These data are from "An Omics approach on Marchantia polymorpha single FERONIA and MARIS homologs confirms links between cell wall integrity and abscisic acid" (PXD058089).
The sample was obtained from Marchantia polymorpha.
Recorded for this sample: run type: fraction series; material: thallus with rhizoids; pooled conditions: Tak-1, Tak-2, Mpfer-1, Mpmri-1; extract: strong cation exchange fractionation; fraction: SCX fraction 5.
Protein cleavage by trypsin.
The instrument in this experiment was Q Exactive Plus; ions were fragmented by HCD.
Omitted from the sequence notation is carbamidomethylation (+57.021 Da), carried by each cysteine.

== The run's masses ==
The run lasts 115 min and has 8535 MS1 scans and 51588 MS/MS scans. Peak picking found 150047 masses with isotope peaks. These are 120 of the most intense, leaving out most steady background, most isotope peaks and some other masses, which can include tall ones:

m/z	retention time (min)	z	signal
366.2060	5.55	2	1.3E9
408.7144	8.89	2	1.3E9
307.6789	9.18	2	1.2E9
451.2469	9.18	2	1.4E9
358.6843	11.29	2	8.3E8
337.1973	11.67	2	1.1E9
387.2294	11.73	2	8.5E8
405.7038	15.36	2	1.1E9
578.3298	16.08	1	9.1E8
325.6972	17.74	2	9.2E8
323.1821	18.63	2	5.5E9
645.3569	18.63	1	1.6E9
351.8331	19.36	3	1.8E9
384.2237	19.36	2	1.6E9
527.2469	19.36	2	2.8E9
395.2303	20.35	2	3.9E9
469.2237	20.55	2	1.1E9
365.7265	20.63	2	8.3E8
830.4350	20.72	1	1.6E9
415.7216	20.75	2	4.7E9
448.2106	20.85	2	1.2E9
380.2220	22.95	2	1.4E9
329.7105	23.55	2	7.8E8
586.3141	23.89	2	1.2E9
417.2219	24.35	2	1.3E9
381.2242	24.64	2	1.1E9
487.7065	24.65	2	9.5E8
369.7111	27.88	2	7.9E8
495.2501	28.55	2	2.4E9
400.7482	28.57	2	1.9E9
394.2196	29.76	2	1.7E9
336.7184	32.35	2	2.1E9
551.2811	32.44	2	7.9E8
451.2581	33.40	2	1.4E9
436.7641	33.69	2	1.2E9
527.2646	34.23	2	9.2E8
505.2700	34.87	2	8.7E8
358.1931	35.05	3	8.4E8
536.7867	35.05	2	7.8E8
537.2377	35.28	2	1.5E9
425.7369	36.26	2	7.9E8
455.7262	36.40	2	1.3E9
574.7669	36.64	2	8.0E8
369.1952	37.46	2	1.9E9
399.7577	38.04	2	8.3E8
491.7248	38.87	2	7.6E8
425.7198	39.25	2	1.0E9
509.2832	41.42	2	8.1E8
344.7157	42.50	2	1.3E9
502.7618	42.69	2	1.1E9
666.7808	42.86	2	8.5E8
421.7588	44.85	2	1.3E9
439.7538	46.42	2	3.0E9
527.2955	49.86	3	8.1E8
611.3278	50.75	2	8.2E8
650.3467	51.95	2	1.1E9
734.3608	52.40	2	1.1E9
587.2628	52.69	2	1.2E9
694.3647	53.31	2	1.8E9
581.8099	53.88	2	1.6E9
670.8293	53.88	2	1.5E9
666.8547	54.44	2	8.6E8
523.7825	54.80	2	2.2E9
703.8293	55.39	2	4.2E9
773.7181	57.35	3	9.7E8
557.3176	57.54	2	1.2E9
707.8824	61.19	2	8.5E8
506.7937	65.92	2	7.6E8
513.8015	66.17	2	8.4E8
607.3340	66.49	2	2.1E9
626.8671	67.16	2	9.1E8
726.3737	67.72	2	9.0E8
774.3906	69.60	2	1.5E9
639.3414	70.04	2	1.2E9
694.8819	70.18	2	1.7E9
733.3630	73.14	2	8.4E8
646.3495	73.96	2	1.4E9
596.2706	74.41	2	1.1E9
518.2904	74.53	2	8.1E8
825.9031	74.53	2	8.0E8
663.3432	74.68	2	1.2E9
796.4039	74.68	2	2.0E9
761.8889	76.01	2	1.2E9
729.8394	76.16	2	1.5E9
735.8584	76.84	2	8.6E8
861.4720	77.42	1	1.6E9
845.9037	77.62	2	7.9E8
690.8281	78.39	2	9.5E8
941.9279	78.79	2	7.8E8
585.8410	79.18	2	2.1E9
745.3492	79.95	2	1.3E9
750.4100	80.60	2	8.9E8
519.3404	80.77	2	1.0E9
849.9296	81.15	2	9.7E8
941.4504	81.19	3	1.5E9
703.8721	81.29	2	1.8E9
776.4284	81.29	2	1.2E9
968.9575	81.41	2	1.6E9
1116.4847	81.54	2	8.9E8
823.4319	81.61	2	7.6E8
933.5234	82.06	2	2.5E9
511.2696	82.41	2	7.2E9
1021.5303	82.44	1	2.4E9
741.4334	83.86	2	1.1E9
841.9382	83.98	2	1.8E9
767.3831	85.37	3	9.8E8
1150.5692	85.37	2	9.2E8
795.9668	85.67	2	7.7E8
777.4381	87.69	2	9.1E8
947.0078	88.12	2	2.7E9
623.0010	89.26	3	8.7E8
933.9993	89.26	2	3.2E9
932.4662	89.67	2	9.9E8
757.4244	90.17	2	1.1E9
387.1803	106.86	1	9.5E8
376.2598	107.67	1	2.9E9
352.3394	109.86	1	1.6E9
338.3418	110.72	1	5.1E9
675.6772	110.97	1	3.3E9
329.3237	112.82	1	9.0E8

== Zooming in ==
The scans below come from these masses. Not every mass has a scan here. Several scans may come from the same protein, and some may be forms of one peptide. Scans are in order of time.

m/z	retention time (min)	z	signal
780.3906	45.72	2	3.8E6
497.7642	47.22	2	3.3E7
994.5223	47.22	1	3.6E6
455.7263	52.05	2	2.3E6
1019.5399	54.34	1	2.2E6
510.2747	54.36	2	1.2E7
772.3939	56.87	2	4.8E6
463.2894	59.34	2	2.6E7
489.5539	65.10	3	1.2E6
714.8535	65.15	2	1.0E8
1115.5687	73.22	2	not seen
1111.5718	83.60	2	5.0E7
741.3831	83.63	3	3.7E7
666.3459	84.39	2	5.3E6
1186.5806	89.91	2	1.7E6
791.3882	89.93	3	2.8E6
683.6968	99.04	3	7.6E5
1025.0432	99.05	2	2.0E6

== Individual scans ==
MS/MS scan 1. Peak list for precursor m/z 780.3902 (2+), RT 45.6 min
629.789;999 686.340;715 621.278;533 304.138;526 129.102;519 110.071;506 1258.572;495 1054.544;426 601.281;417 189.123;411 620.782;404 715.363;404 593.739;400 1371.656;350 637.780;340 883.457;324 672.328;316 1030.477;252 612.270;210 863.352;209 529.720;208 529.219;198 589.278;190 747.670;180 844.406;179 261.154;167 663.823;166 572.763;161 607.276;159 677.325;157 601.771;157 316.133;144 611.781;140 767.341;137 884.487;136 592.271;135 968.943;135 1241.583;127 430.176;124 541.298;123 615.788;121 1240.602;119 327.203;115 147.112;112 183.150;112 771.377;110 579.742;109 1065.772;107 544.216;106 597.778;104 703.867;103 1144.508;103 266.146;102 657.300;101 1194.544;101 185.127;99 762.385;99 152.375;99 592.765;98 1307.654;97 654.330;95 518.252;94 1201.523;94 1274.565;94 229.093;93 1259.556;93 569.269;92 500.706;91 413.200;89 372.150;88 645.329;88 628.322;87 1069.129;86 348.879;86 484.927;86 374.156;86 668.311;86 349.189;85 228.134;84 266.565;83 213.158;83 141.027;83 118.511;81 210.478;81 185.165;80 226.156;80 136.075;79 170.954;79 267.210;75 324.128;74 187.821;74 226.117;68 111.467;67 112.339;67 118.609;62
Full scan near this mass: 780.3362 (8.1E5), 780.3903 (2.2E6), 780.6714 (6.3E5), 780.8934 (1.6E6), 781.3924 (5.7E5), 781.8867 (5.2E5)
Sequences that fit:
  KPSVESSPAM[+15.9949]NGGLVA (confidence 0.99)
Peak labels: 189.123: y2 | 226.156: b2 | 228.134: internal-GGL | 229.093: internal-NGG | 316.133: internal-PAM[+15.9949] | 327.203: internal-GGLV | 413.200: internal-PSVE | 430.176: internal-PAM[+15.9949]N | 541.298: b5 | 544.216: internal-PAM[+15.9949]NGG | 572.763: b11(2+) | 592.271: b12-18(2+) | 592.765: b12-17(2+) | 601.281: b12(2+) | 620.782: b13-18(2+) | 621.278: b13-17(2+) | 628.322: b6 | 629.789: b13(2+) | 677.325: y7 | 686.340: b14(2+) | 715.363: b7 | 771.377: precursor-18(2+) | 883.457: b9 | 1030.477: b10 | 1144.508: b11 | 1258.572: b13 | 1307.654: b14-64 | 1371.656: b14

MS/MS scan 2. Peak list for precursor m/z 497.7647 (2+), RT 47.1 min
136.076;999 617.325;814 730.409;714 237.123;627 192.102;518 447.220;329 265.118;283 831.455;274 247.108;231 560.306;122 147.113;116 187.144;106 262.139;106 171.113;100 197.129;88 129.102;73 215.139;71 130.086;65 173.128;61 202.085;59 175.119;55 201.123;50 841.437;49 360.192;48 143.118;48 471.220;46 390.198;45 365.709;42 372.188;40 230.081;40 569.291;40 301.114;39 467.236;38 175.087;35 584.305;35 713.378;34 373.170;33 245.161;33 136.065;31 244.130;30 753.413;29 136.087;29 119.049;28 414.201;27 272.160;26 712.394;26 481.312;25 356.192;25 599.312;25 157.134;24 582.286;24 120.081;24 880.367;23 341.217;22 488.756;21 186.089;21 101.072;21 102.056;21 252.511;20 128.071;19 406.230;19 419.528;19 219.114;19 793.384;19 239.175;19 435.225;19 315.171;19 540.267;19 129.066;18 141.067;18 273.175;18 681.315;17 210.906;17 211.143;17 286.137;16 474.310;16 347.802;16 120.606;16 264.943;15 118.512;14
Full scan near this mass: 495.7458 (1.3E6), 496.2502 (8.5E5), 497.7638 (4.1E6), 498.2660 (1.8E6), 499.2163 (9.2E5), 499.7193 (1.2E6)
Sequences that fit:
  YTIGLGQDK (confidence 0.99)
Peak labels: 101.072: imm. Q | 129.102: y1-18 | 130.086: y1-17 | 136.076: imm. Y | 143.118: internal-IG-28 | 147.113: y1 | 171.113: internal-IG | 186.089: internal-GQ | 187.144: internal-TI-28 | 197.129: internal-TI-18 | 215.139: internal-TI | 237.123: a2 | 244.130: y2-18 | 247.108: b2-18 | 262.139: y2 | 265.118: b2 | 272.160: internal-TIG | 301.114: internal-GQD | 341.217: internal-IGLG | 356.192: internal-GLGQ | 360.192: b3-18 | 365.709: y7(2+) | 372.188: y3-18 | 373.170: y3-17 | 390.198: y3 | 414.201: internal-LGQD | 435.225: b4 | 447.220: y4 | 488.756: precursor-18(2+) | 560.306: y5 | 599.312: y6-18 | 617.325: y6 | 712.394: y7-18 | 713.378: y7-17 | 730.409: y7 | 831.455: y8

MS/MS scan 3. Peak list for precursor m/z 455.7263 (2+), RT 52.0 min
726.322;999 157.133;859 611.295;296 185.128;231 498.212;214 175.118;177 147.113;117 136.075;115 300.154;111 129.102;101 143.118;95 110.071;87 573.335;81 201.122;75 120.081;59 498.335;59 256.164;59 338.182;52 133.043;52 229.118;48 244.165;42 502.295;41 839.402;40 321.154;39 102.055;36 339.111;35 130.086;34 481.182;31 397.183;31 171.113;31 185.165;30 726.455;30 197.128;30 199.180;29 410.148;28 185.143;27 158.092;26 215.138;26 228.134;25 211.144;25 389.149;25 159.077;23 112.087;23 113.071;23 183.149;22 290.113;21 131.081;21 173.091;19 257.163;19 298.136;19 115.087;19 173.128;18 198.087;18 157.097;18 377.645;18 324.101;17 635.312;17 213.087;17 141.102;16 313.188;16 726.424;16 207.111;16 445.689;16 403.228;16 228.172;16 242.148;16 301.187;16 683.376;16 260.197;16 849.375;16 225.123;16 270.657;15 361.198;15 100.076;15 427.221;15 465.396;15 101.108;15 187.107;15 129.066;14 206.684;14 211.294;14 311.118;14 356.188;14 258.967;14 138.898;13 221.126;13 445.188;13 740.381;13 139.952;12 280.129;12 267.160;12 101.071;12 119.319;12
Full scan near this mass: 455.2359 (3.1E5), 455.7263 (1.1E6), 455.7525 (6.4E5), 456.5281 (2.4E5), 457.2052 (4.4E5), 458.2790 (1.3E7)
Sequences that fit:
  ALDLCYR (confidence 0.99)
Peak labels: 112.087: imm. R-17 | 133.043: imm. C(cam) | 136.075: imm. Y | 157.133: a2 | 158.092: y1-17 | 175.118: y1 | 185.128: b2 | 201.122: internal-LD-28 | 229.118: internal-LD | 300.154: b3 | 321.154: y2-17 | 324.101: internal-CY | 338.182: y2 | 389.149: internal-DLC | 481.182: y3-17 | 498.212: y3 | 611.295: y4 | 726.322: y5 | 839.402: y6

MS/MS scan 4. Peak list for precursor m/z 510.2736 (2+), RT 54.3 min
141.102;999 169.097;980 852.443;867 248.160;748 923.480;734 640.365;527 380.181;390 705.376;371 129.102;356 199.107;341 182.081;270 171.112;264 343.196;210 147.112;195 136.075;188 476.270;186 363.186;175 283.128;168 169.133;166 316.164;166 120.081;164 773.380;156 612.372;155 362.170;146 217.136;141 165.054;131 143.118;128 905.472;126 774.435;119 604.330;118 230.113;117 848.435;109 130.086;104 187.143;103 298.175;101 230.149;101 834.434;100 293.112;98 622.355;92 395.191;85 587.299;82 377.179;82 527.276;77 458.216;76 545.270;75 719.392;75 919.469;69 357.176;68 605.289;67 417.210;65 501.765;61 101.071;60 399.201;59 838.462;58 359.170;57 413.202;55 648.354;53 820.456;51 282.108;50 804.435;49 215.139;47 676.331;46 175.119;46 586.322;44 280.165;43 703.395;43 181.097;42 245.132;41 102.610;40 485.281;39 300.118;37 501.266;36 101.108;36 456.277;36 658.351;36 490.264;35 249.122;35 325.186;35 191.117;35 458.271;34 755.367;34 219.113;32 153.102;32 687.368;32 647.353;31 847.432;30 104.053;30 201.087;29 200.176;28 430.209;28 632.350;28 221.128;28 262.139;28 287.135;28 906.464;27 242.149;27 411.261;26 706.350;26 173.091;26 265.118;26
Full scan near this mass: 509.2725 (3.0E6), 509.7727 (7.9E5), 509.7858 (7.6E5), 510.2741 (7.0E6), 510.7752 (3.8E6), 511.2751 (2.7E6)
Sequences that fit:
  KVDPSIPTY (confidence 0.99)
Peak labels: 101.108: a1 | 136.075: imm. Y | 182.081: y1 | 200.176: a2 | 265.118: y2-18 | 283.128: y2 | 325.186: b3-18 | 343.196: b3 | 362.170: y3-18 | 380.181: y3 | 501.266: precursor-18(2+) | 527.276: b5 | 612.372: a6 | 622.355: b6-18 | 640.365: b6 | 820.456: b8-18 | 838.462: b8

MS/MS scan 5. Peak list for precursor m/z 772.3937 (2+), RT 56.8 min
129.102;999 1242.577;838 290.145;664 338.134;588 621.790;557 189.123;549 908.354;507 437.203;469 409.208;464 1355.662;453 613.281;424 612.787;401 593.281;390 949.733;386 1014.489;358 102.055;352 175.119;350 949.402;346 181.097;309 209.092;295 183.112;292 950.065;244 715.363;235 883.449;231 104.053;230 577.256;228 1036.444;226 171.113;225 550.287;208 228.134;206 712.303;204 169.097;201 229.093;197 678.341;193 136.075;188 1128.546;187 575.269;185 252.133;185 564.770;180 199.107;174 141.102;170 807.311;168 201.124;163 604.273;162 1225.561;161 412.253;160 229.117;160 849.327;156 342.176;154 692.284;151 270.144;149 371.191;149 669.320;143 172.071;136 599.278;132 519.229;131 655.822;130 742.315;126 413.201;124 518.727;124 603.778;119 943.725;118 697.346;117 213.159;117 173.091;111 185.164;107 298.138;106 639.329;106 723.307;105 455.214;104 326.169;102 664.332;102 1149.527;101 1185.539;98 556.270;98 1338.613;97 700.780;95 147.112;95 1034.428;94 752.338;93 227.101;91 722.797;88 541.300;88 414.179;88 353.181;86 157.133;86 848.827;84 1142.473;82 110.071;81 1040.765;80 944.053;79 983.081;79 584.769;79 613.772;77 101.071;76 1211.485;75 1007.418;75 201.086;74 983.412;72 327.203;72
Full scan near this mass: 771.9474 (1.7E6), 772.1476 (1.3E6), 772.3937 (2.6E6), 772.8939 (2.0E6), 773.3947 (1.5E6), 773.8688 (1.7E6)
Against scan 1, the neutral mass is about 15.99 Da lighter. Recurring here: scan 1's b5, b7, b9 and y2. Shifted by that mass, divided by the ion's charge: that scan's b10 to 1014.489, b11(2+) to 564.770, b12(2+) to 593.281, b13 to 1242.577, b13(2+) to 621.790.
Sequences that fit:
  KPSVESSPAMNGGLVA (confidence 0.99)
Peak labels: 102.055: imm. E | 104.053: imm. M | 171.113: y2-18 | 189.123: y2 | 228.134: internal-GGL | 229.093: internal-NGG | 327.203: internal-GGLV | 342.176: internal-NGGL | 412.253: b4 | 413.201: internal-PSVE | 414.179: internal-PAMN | 541.300: b5 | 564.770: b11(2+) | 584.769: b12-17(2+) | 593.281: b12(2+) | 612.787: b13-18(2+) | 613.281: b13-17(2+) | 621.790: b13(2+) | 669.320: b14-18(2+) | 678.341: b14(2+) | 697.346: b7-18 | 715.363: b7 | 883.449: b9 | 1014.489: b10 | 1128.546: b11 | 1185.539: b12 | 1225.561: b13-17 | 1242.577: b13 | 1355.662: b14

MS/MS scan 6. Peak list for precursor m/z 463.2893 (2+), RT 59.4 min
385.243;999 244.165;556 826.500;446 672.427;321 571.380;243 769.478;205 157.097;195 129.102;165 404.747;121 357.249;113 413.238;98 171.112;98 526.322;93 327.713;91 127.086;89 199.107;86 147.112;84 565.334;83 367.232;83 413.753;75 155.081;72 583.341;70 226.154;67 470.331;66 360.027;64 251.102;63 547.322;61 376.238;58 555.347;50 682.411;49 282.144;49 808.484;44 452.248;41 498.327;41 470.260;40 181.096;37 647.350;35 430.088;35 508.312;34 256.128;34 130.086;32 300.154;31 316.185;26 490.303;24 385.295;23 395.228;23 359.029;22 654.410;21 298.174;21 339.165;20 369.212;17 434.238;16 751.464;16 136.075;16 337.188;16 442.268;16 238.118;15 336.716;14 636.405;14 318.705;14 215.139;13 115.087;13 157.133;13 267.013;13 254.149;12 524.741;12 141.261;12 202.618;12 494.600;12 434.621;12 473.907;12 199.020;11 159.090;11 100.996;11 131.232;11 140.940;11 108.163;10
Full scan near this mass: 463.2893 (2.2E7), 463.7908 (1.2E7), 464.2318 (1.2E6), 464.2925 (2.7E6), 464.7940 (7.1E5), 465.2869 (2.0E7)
Sequences that fit:
  VGPTTLLPK (confidence 0.99)
Peak labels: 127.086: internal-GP-28 | 129.102: a2 | 130.086: y1-17 | 147.112: y1 | 155.081: internal-GP | 157.097: b2 | 171.112: internal-PT-28 | 181.096: internal-PT-18 | 199.107: internal-PT | 215.139: internal-TL | 226.154: a3 | 238.118: internal-GPT-18 | 244.165: y2 | 254.149: b3 | 256.128: internal-GPT | 282.144: internal-PTT-18 | 298.174: internal-TTL-18 | 300.154: internal-PTT | 316.185: internal-TTL | 327.713: y6-18(2+) | 336.716: y6(2+) | 337.188: b4-18 | 357.249: y3 | 376.238: y7-18(2+) | 385.243: y7(2+) | 404.747: y8-18(2+) | 413.238: internal-PTTL | 413.753: y8(2+) | 470.331: y4 | 526.322: internal-PTTLL | 571.380: y5 | 654.410: y6-18 | 672.427: y6 | 682.411: b7 | 751.464: y7-18 | 769.478: y7 | 808.484: y8-18 | 826.500: y8

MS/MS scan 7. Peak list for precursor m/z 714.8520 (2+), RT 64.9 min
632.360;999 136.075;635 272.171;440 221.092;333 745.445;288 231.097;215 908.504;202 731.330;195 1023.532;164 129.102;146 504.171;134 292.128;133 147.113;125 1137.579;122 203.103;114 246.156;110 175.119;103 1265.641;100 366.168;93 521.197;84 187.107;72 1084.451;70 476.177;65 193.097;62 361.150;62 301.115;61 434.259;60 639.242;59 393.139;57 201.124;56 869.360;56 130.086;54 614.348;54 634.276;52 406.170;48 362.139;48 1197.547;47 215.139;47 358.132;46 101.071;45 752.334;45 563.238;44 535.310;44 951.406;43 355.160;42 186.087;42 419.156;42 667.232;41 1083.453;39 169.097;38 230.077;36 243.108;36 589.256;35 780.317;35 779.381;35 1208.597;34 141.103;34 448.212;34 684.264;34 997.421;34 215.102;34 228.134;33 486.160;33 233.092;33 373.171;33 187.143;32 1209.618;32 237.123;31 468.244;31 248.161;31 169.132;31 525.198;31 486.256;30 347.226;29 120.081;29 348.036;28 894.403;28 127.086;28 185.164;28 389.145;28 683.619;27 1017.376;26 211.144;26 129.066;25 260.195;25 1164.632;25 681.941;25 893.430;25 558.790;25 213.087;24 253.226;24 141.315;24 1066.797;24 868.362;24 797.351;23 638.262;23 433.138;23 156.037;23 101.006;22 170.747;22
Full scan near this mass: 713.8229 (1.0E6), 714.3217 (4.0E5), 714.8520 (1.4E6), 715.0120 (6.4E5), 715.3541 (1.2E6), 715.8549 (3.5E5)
Sequences that fit:
  YGANDYIPTSSIK (confidence 0.99)
Peak labels: 101.071: internal-GA-28 | 129.066: internal-GA | 129.102: y1-18 | 130.086: y1-17 | 136.075: imm. Y | 147.113: y1 | 186.087: internal-AN | 193.097: a2 | 201.124: internal-SI | 211.144: internal-IP | 221.092: b2 | 230.077: internal-ND | 243.108: internal-GAN | 260.195: y2 | 292.128: b3 | 301.115: internal-AND | 347.226: y3 | 358.132: internal-GAND | 373.171: internal-PTSS | 389.145: b4-17 | 393.139: internal-NDY | 406.170: b4 | 434.259: y4 | 486.256: internal-PTSSI | 504.171: b5-17 | 521.197: b5 | 535.310: y5 | 614.348: y6-18 | 632.360: y6 | 667.232: b6-17 | 684.264: b6 | 745.445: y7 | 780.317: b7-17 | 797.351: b7 | 894.403: b8 | 908.504: y8 | 1023.532: y9 | 1137.579: y10 | 1208.597: y11 | 1265.641: y12

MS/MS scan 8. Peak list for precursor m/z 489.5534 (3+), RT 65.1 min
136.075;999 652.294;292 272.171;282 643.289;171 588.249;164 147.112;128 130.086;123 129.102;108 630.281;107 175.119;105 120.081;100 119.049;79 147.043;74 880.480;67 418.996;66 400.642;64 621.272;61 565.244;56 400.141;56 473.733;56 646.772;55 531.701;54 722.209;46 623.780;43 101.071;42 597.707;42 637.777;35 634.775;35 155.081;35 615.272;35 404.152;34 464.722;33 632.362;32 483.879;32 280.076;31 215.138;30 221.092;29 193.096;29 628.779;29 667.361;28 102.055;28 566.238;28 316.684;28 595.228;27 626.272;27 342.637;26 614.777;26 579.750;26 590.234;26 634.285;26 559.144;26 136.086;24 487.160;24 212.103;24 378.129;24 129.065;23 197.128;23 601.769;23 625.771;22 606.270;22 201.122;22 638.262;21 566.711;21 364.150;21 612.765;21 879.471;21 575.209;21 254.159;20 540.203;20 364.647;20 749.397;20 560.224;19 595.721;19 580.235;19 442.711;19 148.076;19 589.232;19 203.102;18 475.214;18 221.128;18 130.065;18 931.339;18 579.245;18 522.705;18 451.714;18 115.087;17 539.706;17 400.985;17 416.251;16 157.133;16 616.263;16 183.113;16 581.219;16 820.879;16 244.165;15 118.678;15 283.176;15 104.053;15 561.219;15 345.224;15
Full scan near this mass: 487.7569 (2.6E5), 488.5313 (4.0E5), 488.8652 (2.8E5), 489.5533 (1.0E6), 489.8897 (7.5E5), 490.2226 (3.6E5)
Against scan 7, this peptide measures about 37.95 Da heavier. Recurring here: that scan's b2, y1 and y6. Moved by the same mass: scan 7's b5 to 559.144, b6 to 722.209.
Sequences that fit:
  YGANDYIPTSSIK plus a calcium ion in place of two protons (+37.947 Da), site not determined (confidence 0.90)
Peak labels: 101.071: internal-GA-28 | 129.065: internal-GA | 129.102: y1-18 | 130.086: y1-17 | 136.075: imm. Y | 147.112: y1 | 183.113: internal-SI-18 | 193.096: a2 | 201.122: internal-SI | 221.092: b2 | 316.684: y6(2+) | 416.251: y4-18 | 483.879: precursor-17(3+) | 559.144: b5 | 579.750: y10-17(2+) | 614.777: y11-18(2+) | 615.272: y11-17(2+) | 623.780: y11(2+) | 632.362: y6 | 643.289: y12-18(2+) | 652.294: y12(2+) | 722.209: b6

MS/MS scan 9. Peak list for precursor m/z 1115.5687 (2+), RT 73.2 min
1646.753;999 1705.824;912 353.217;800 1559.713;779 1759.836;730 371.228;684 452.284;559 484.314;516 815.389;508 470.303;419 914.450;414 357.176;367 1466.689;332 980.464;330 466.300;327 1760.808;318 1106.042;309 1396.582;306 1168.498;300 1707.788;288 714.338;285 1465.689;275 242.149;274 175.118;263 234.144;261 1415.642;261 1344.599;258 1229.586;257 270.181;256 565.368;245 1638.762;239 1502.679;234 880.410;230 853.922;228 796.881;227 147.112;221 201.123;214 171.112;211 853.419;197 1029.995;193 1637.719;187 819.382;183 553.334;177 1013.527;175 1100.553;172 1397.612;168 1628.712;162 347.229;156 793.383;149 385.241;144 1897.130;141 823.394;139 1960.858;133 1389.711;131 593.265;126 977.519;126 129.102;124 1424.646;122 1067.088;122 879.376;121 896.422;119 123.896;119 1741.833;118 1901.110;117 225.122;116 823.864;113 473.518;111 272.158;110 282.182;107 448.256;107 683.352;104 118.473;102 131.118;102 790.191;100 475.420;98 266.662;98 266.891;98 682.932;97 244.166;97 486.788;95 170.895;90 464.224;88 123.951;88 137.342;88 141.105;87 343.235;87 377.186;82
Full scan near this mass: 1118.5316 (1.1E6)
Sequences that fit:
  VAVTVLSGSADESVVTHDDISK selected as M+1 (confidence 0.99)
Peak labels: 129.102: y1-18 | 147.112: y1 | 171.112: b2 | 201.123: internal-VT | 234.144: y2 | 270.181: b3 | 272.158: internal-AVT | 343.235: a4 | 347.229: y3 | 353.217: b4-18 | 371.228: b4 | 452.284: b5-18 | 470.303: b5 | 565.368: b6-18 | 714.338: y6 | 815.389: y7 | 823.864: y16(2+) | 880.410: y17(2+) | 914.450: y8 | 980.464: y19(2+) | 1013.527: y9 | 1029.995: y20(2+) | 1100.553: y10 | 1106.042: precursor-18(2+) | 1229.586: y11 | 1415.642: y13 | 1502.679: y14 | 1559.713: y15 | 1628.712: y16-18 | 1646.753: y16 | 1741.833: y17-18 | 1759.836: y17

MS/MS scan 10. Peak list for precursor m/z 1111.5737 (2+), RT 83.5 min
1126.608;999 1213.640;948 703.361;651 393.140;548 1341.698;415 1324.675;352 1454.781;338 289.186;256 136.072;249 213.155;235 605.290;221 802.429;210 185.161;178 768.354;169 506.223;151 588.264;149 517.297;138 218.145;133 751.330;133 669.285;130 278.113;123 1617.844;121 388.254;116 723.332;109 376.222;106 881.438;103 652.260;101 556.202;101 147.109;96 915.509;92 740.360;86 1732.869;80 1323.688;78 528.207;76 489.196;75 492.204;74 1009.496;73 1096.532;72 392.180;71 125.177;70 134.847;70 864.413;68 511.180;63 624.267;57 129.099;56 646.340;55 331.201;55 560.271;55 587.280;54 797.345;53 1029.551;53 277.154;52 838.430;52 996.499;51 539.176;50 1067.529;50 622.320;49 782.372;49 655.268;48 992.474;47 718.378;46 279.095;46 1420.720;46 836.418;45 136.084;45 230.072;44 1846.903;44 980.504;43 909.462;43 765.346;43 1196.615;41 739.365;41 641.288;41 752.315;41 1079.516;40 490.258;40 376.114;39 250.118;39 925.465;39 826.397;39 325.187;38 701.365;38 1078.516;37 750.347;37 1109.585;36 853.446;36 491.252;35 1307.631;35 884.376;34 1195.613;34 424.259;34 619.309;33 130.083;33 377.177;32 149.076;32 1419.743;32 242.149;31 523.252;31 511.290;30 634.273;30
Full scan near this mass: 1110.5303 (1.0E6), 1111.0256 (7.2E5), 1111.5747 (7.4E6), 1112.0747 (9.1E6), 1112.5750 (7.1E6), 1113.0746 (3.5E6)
Sequences that fit:
  LVYNDYLQSPNLVGEEVAAK (confidence 0.99)
Peak labels: 242.149: internal-LQ | 250.118: internal-YN-28 | 277.154: internal-YL | 278.113: internal-YN | 279.095: internal-DY | 289.186: y3 | 325.187: internal-PNL | 376.222: b3 | 388.254: y4 | 392.180: internal-DYL | 393.140: internal-YND | 506.223: internal-NDYL | 517.297: y5 | 556.202: internal-YNDY | 587.280: b5-18 | 588.264: b5-17 | 605.290: b5 | 646.340: y6 | 703.361: y7 | 740.360: a6 | 750.347: b6-18 | 751.330: b6-17 | 768.354: b6 | 802.429: y8 | 853.446: a7 | 864.413: b7-17 | 881.438: b7 | 915.509: y9 | 992.474: b8-17 | 1009.496: b8 | 1029.551: y10 | 1078.516: b9-18 | 1079.516: b9-18 iso1 | 1096.532: b9 | 1109.585: y11-17 | 1126.608: y11 | 1196.615: y12-17 | 1213.640: y12 | 1307.631: b11 | 1323.688: y13-18 | 1324.675: y13-17 | 1341.698: y13 | 1420.720: b12 | 1454.781: y14 | 1617.844: y15 | 1732.869: y16 | 1846.903: y17

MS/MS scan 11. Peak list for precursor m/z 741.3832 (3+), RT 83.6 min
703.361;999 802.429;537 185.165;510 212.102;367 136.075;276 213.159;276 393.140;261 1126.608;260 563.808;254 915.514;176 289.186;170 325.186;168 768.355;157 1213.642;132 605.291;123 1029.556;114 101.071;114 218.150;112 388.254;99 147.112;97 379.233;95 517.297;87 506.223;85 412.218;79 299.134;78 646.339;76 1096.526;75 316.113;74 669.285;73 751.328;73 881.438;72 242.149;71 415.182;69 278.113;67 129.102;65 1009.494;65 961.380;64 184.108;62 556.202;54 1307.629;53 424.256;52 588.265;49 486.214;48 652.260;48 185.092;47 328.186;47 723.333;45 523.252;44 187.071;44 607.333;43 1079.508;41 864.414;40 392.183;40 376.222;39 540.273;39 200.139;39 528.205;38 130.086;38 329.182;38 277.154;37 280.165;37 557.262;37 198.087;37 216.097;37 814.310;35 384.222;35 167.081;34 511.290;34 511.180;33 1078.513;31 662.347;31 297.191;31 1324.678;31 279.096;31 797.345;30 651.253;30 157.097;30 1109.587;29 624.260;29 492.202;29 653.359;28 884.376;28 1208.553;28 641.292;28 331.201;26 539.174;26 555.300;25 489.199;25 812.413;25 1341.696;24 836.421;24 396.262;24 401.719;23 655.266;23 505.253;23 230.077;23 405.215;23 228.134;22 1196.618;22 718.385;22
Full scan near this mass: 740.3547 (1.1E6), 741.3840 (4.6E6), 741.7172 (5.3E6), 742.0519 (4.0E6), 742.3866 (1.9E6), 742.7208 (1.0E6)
Same neutral mass as scan 10, at another charge and at about the same time. Recurring here: scan 10's y6, y7, y8, y9, y10, y11, y12 and y13.
Sequences that fit:
  LVYNDYLQSPNLVGEEVAAK (confidence 0.99)
Peak labels: 101.071: imm. Q | 129.102: y1-18 | 130.086: y1-17 | 136.075: imm. Y | 147.112: y1 | 157.097: internal-VG | 167.081: internal-SP-18 | 184.108: internal-PN-28 | 185.092: internal-SP | 185.165: a2 | 187.071: internal-GE | 198.087: internal-QS-18 | 200.139: y2-18 | 212.102: internal-PN | 213.159: b2 | 216.097: internal-QS | 218.150: y2 | 228.134: internal-NL | 230.077: internal-ND | 242.149: internal-LQ | 277.154: internal-YL | 278.113: internal-YN | 279.096: internal-DY | 289.186: y3 | 299.134: internal-SPN | 316.113: internal-GEE | 325.186: internal-PNL | 329.182: internal-LQS | 376.222: b3 | 384.222: internal-NLVG | 388.254: y4 | 392.183: internal-DYL | 393.140: internal-YND | 401.719: y8(2+) | 405.215: internal-YLQ | 412.218: internal-SPNL | 415.182: internal-VGEE | 424.256: internal-PNLV | 506.223: internal-NDYL | 517.297: y5 | 555.300: y11-17(2+) | 556.202: internal-YNDY | 563.808: y11(2+) | 588.265: b5-17 | 605.291: b5 | 646.339: y6 | 662.347: y13-18(2+) | 703.361: y7 | 751.328: b6-17 | 768.355: b6 | 802.429: y8 | 864.414: b7-17 | 881.438: b7 | 915.514: y9 | 1009.494: b8 | 1029.556: y10 | 1078.513: b9-18 | 1079.508: b9-17 | 1096.526: b9 | 1109.587: y11-17 | 1126.608: y11 | 1196.618: y12-17 | 1213.642: y12 | 1307.629: b11 | 1324.678: y13-17 | 1341.696: y13

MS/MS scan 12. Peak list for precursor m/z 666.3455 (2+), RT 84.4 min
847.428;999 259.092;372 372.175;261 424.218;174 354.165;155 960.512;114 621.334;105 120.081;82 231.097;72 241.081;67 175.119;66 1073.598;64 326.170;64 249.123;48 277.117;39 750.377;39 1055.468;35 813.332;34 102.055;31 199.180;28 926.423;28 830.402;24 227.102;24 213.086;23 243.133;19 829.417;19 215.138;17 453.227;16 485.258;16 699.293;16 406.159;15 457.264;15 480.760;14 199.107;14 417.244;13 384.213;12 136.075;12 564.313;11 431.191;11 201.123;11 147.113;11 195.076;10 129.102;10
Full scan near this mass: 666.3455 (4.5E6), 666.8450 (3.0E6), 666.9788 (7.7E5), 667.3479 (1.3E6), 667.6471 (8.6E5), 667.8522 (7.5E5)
Sequences that fit:
  EELLPEGFLER (confidence 0.99)
Peak labels: 102.055: a1 | 120.081: imm. F | 175.119: y1 | 199.107: internal-PE-28 | 215.138: internal-EL-28 | 227.102: internal-PE | 231.097: a2 | 241.081: b2-18 | 243.133: internal-EL | 259.092: b2 | 354.165: b3-18 | 372.175: b3 | 417.244: y3 | 424.218: y7(2+) | 431.191: internal-PEGF | 457.264: a4 | 480.760: y8(2+) | 485.258: b4 | 564.313: y4 | 621.334: y5 | 750.377: y6 | 829.417: y7-18 | 830.402: y7-17 | 847.428: y7 | 960.512: y8 | 1073.598: y9

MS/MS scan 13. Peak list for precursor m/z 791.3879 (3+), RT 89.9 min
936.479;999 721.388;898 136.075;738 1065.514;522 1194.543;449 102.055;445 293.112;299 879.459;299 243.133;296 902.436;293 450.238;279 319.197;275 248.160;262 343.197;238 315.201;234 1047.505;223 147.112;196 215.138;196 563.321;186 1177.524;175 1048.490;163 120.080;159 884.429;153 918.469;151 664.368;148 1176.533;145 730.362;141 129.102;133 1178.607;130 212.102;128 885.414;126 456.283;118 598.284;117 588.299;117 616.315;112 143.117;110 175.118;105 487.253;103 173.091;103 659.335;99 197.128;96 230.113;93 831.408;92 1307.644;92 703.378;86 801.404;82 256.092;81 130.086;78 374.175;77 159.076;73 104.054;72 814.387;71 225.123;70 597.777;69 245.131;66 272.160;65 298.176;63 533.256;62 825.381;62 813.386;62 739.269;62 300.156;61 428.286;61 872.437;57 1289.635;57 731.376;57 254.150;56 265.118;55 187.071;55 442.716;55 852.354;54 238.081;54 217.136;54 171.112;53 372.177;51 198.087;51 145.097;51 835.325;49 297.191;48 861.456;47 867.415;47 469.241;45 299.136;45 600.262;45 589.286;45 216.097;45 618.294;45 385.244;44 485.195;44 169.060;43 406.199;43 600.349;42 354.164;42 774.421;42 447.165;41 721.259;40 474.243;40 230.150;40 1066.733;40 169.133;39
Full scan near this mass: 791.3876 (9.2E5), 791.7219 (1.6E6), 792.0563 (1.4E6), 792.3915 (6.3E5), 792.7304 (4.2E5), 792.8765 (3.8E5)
Sequences that fit:
  ATGILCNTAYELEGSAGTLMATK (confidence 0.99)
Peak labels: 102.055: imm. E | 104.054: imm. M | 129.102: y1-18 | 130.086: y1-17 | 136.075: imm. Y | 143.117: internal-GI-28 | 145.097: a2 | 147.112: y1 | 159.076: internal-TG | 169.060: internal-EG-18 | 171.112: internal-GI | 173.091: b2 | 187.071: internal-EG | 197.128: internal-TL-18 | 198.087: internal-NT-18 | 212.102: b3-18 | 215.138: internal-TL | 216.097: internal-NT | 217.136: internal-LM-28 | 225.123: internal-EL-18 | 230.113: b3 | 230.150: y2-18 | 243.133: internal-EL | 245.131: internal-LM | 248.160: y2 | 254.150: internal-TGI-18 | 265.118: internal-YE-28 | 272.160: internal-TGI | 293.112: internal-YE | 300.156: internal-LEG | 315.201: a4 | 319.197: y3 | 343.197: b4 | 354.164: internal-ELE-18 | 372.177: internal-ELE | 385.244: internal-TGIL | 406.199: internal-YEL | 428.286: a5 | 447.165: internal-CNTA | 450.238: y4 | 456.283: b5 | 563.321: y5 | 616.315: b6 | 664.368: y6 | 703.378: y7-18 | 721.388: y7 | 730.362: b7 | 774.421: y8-18 | 813.386: b8-18 | 831.408: b8 | 861.456: y9-18 | 879.459: y9 | 884.429: b9-18 | 885.414: b9-17 | 902.436: b9 | 918.469: y10-18 | 936.479: y10 | 1065.514: b10 | 1176.533: b11-18 | 1177.524: b11-17 | 1178.607: y12 | 1194.543: b11 | 1307.644: b12

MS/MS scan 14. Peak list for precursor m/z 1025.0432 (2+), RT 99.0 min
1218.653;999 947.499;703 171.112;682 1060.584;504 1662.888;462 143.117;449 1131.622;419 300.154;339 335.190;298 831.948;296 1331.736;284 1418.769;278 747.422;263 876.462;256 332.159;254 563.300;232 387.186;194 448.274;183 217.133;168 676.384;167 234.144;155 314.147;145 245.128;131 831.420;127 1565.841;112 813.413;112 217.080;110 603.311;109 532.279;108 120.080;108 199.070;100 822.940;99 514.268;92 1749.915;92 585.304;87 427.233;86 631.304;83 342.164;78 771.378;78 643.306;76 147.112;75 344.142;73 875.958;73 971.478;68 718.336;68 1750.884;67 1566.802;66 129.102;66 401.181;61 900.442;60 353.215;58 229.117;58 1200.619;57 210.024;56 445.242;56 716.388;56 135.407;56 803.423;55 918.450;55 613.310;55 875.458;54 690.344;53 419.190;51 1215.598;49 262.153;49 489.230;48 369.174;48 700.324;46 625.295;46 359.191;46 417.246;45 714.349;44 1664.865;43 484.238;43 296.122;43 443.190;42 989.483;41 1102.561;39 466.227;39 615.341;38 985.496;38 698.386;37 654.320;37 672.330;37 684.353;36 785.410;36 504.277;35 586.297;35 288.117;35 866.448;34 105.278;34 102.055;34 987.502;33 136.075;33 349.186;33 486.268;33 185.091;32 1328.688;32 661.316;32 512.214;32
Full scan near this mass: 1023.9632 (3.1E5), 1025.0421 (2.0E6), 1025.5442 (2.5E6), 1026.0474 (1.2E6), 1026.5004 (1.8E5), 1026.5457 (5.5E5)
Sequences that fit:
  AVESPFSLSAIAEALDITSK (confidence 0.99)
Peak labels: 102.055: imm. E | 120.080: imm. F | 129.102: y1-18 | 143.117: a2 | 147.112: y1 | 171.112: b2 | 185.091: internal-SP | 199.070: internal-ES-18 | 217.080: internal-ES | 217.133: internal-PF-28 | 229.117: internal-VE | 234.144: y2 | 245.128: internal-PF | 300.154: b3 | 314.147: internal-SPF-18 | 332.159: internal-SPF | 335.190: y3 | 359.191: a4 | 369.174: b4-18 | 387.186: b4 | 419.190: internal-SPFS | 445.242: internal-PFSL | 448.274: y4 | 466.227: b5-18 | 484.238: b5 | 563.300: y5 | 603.311: a6 | 631.304: b6 | 676.384: y6 | 690.344: a7 | 700.324: b7-18 | 718.336: b7 | 747.422: y7 | 803.423: a8 | 813.413: b8-18 | 822.940: y16-18(2+) | 831.420: b8 | 831.948: y16(2+) | 875.458: y17(2+) | 875.958: y17(2+) iso1 | 876.462: y8 | 900.442: b9-18 | 918.450: b9 | 947.499: y9 | 971.478: b10-18 | 989.483: b10 | 1060.584: y10 | 1131.622: y11 | 1218.653: y12 | 1331.736: y13 | 1418.769: y14 | 1565.841: y15 | 1662.888: y16 | 1749.915: y17

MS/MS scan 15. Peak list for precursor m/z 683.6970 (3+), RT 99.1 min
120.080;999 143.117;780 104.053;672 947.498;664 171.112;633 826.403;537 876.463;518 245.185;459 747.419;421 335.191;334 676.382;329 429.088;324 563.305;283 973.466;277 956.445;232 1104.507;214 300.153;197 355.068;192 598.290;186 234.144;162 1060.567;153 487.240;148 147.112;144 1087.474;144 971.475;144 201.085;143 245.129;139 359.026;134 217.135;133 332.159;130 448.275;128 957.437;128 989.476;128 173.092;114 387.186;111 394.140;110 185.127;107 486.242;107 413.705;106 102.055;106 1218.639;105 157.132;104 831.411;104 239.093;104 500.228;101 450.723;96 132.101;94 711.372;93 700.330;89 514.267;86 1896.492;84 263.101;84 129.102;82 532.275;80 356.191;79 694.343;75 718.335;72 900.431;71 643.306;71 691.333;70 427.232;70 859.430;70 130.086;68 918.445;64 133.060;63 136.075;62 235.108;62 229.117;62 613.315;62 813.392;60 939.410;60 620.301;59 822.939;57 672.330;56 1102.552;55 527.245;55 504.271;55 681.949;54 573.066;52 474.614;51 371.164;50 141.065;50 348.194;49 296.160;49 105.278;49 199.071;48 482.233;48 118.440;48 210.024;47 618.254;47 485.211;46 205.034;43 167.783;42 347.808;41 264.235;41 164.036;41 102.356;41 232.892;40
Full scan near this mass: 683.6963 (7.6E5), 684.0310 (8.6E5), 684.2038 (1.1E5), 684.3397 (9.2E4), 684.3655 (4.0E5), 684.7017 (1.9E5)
The same neutral mass as scan 14, at another charge and at about the same time. Shared peaks include scan 14's y3, y4, y5, y6, y7, y8, y9 and y12.
Sequences that fit:
  AVESPFSLSAIAEALDITSK (confidence 0.99)
Peak labels: 102.055: imm. E | 120.080: imm. F | 129.102: y1-18 | 130.086: y1-17 | 143.117: a2 | 147.112: y1 | 157.132: internal-AI-28 | 171.112: b2 | 173.092: internal-AE-28 | 185.127: internal-AI | 201.085: internal-AE | 229.117: internal-VE | 234.144: y2 | 235.108: internal-FS | 245.129: internal-PF | 300.153: b3 | 332.159: internal-SPF | 335.191: y3 | 387.186: b4 | 448.275: y4 | 532.275: internal-PFSLS | 563.305: y5 | 676.382: y6 | 700.330: b7-18 | 718.335: b7 | 747.419: y7 | 822.939: y16-18(2+) | 831.411: b8 | 859.430: y8-17 | 876.463: y8 | 900.431: b9-18 | 918.445: b9 | 947.498: y9 | 971.475: b10-18 | 989.476: b10 | 1218.639: y12

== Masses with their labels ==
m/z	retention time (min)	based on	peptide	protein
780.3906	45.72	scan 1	KPSVESSPAM[+15.9949]NGGLVA	Hydroxymethylglutaryl-CoA synthase (A0AAF6BCQ0)
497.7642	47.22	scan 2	YTIGLGQDK	Hydroxymethylglutaryl-CoA synthase (A0AAF6BCQ0)
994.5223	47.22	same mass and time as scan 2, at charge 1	YTIGLGQDK	Hydroxymethylglutaryl-CoA synthase (A0AAF6BCQ0)
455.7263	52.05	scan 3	ALDLCYR	Hydroxymethylglutaryl-CoA synthase (A0AAF6BCQ0)
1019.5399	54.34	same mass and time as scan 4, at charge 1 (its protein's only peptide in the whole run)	KVDPSIPTY	Peptidylprolyl isomerase (A0A176WLW1) (rests on one peptide)
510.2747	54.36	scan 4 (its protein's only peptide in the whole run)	KVDPSIPTY	Peptidylprolyl isomerase (A0A176WLW1) (rests on one peptide)
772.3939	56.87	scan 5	KPSVESSPAMNGGLVA	Hydroxymethylglutaryl-CoA synthase (A0AAF6BCQ0)
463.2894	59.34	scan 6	VGPTTLLPK	Hydroxymethylglutaryl-CoA synthase (A0AAF6BCQ0)
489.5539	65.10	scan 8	YGANDYIPTSSIK with a calcium ion in place of two protons (+37.947 Da); the site is not settled	Hydroxymethylglutaryl-CoA synthase (A0AAF6BCQ0)
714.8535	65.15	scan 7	YGANDYIPTSSIK	Hydroxymethylglutaryl-CoA synthase (A0AAF6BCQ0)
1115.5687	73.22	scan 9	VAVTVLSGSADESVVTHDDISK selected as M+1	Glycosyltransferase (A0A176WDY9)
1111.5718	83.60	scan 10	LVYNDYLQSPNLVGEEVAAK	Hydroxymethylglutaryl-CoA synthase (A0AAF6BCQ0)
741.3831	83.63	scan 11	LVYNDYLQSPNLVGEEVAAK	Hydroxymethylglutaryl-CoA synthase (A0AAF6BCQ0)
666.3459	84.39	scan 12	EELLPEGFLER	Glycosyltransferase (A0A176WDY9)
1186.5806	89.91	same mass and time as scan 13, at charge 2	ATGILCNTAYELEGSAGTLMATK	Glycosyltransferase (A0A176WDY9)
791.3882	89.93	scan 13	ATGILCNTAYELEGSAGTLMATK	Glycosyltransferase (A0A176WDY9)
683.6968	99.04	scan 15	AVESPFSLSAIAEALDITSK	Hydroxymethylglutaryl-CoA synthase (A0AAF6BCQ0)
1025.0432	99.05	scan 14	AVESPFSLSAIAEALDITSK	Hydroxymethylglutaryl-CoA synthase (A0AAF6BCQ0)

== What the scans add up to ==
- Scans 1, 2, 3, 5, 6, 7, 8, 10, 11, 14 and 15: 7 peptides of Hydroxymethylglutaryl-CoA synthase (Mp_4g22640, A0AAF6BCQ0). These scans cover residues 39-47, 220-226, 265-284, 318-326, 376-395, 418-430 and 453-468 of its 468 residues.
- Scans 9, 12 and 13: 3 peptides of Glycosyltransferase (AXG93_4510s1110, A0A176WDY9). These scans cover residues 212-234, 331-341 and 470-491 of its 540 residues.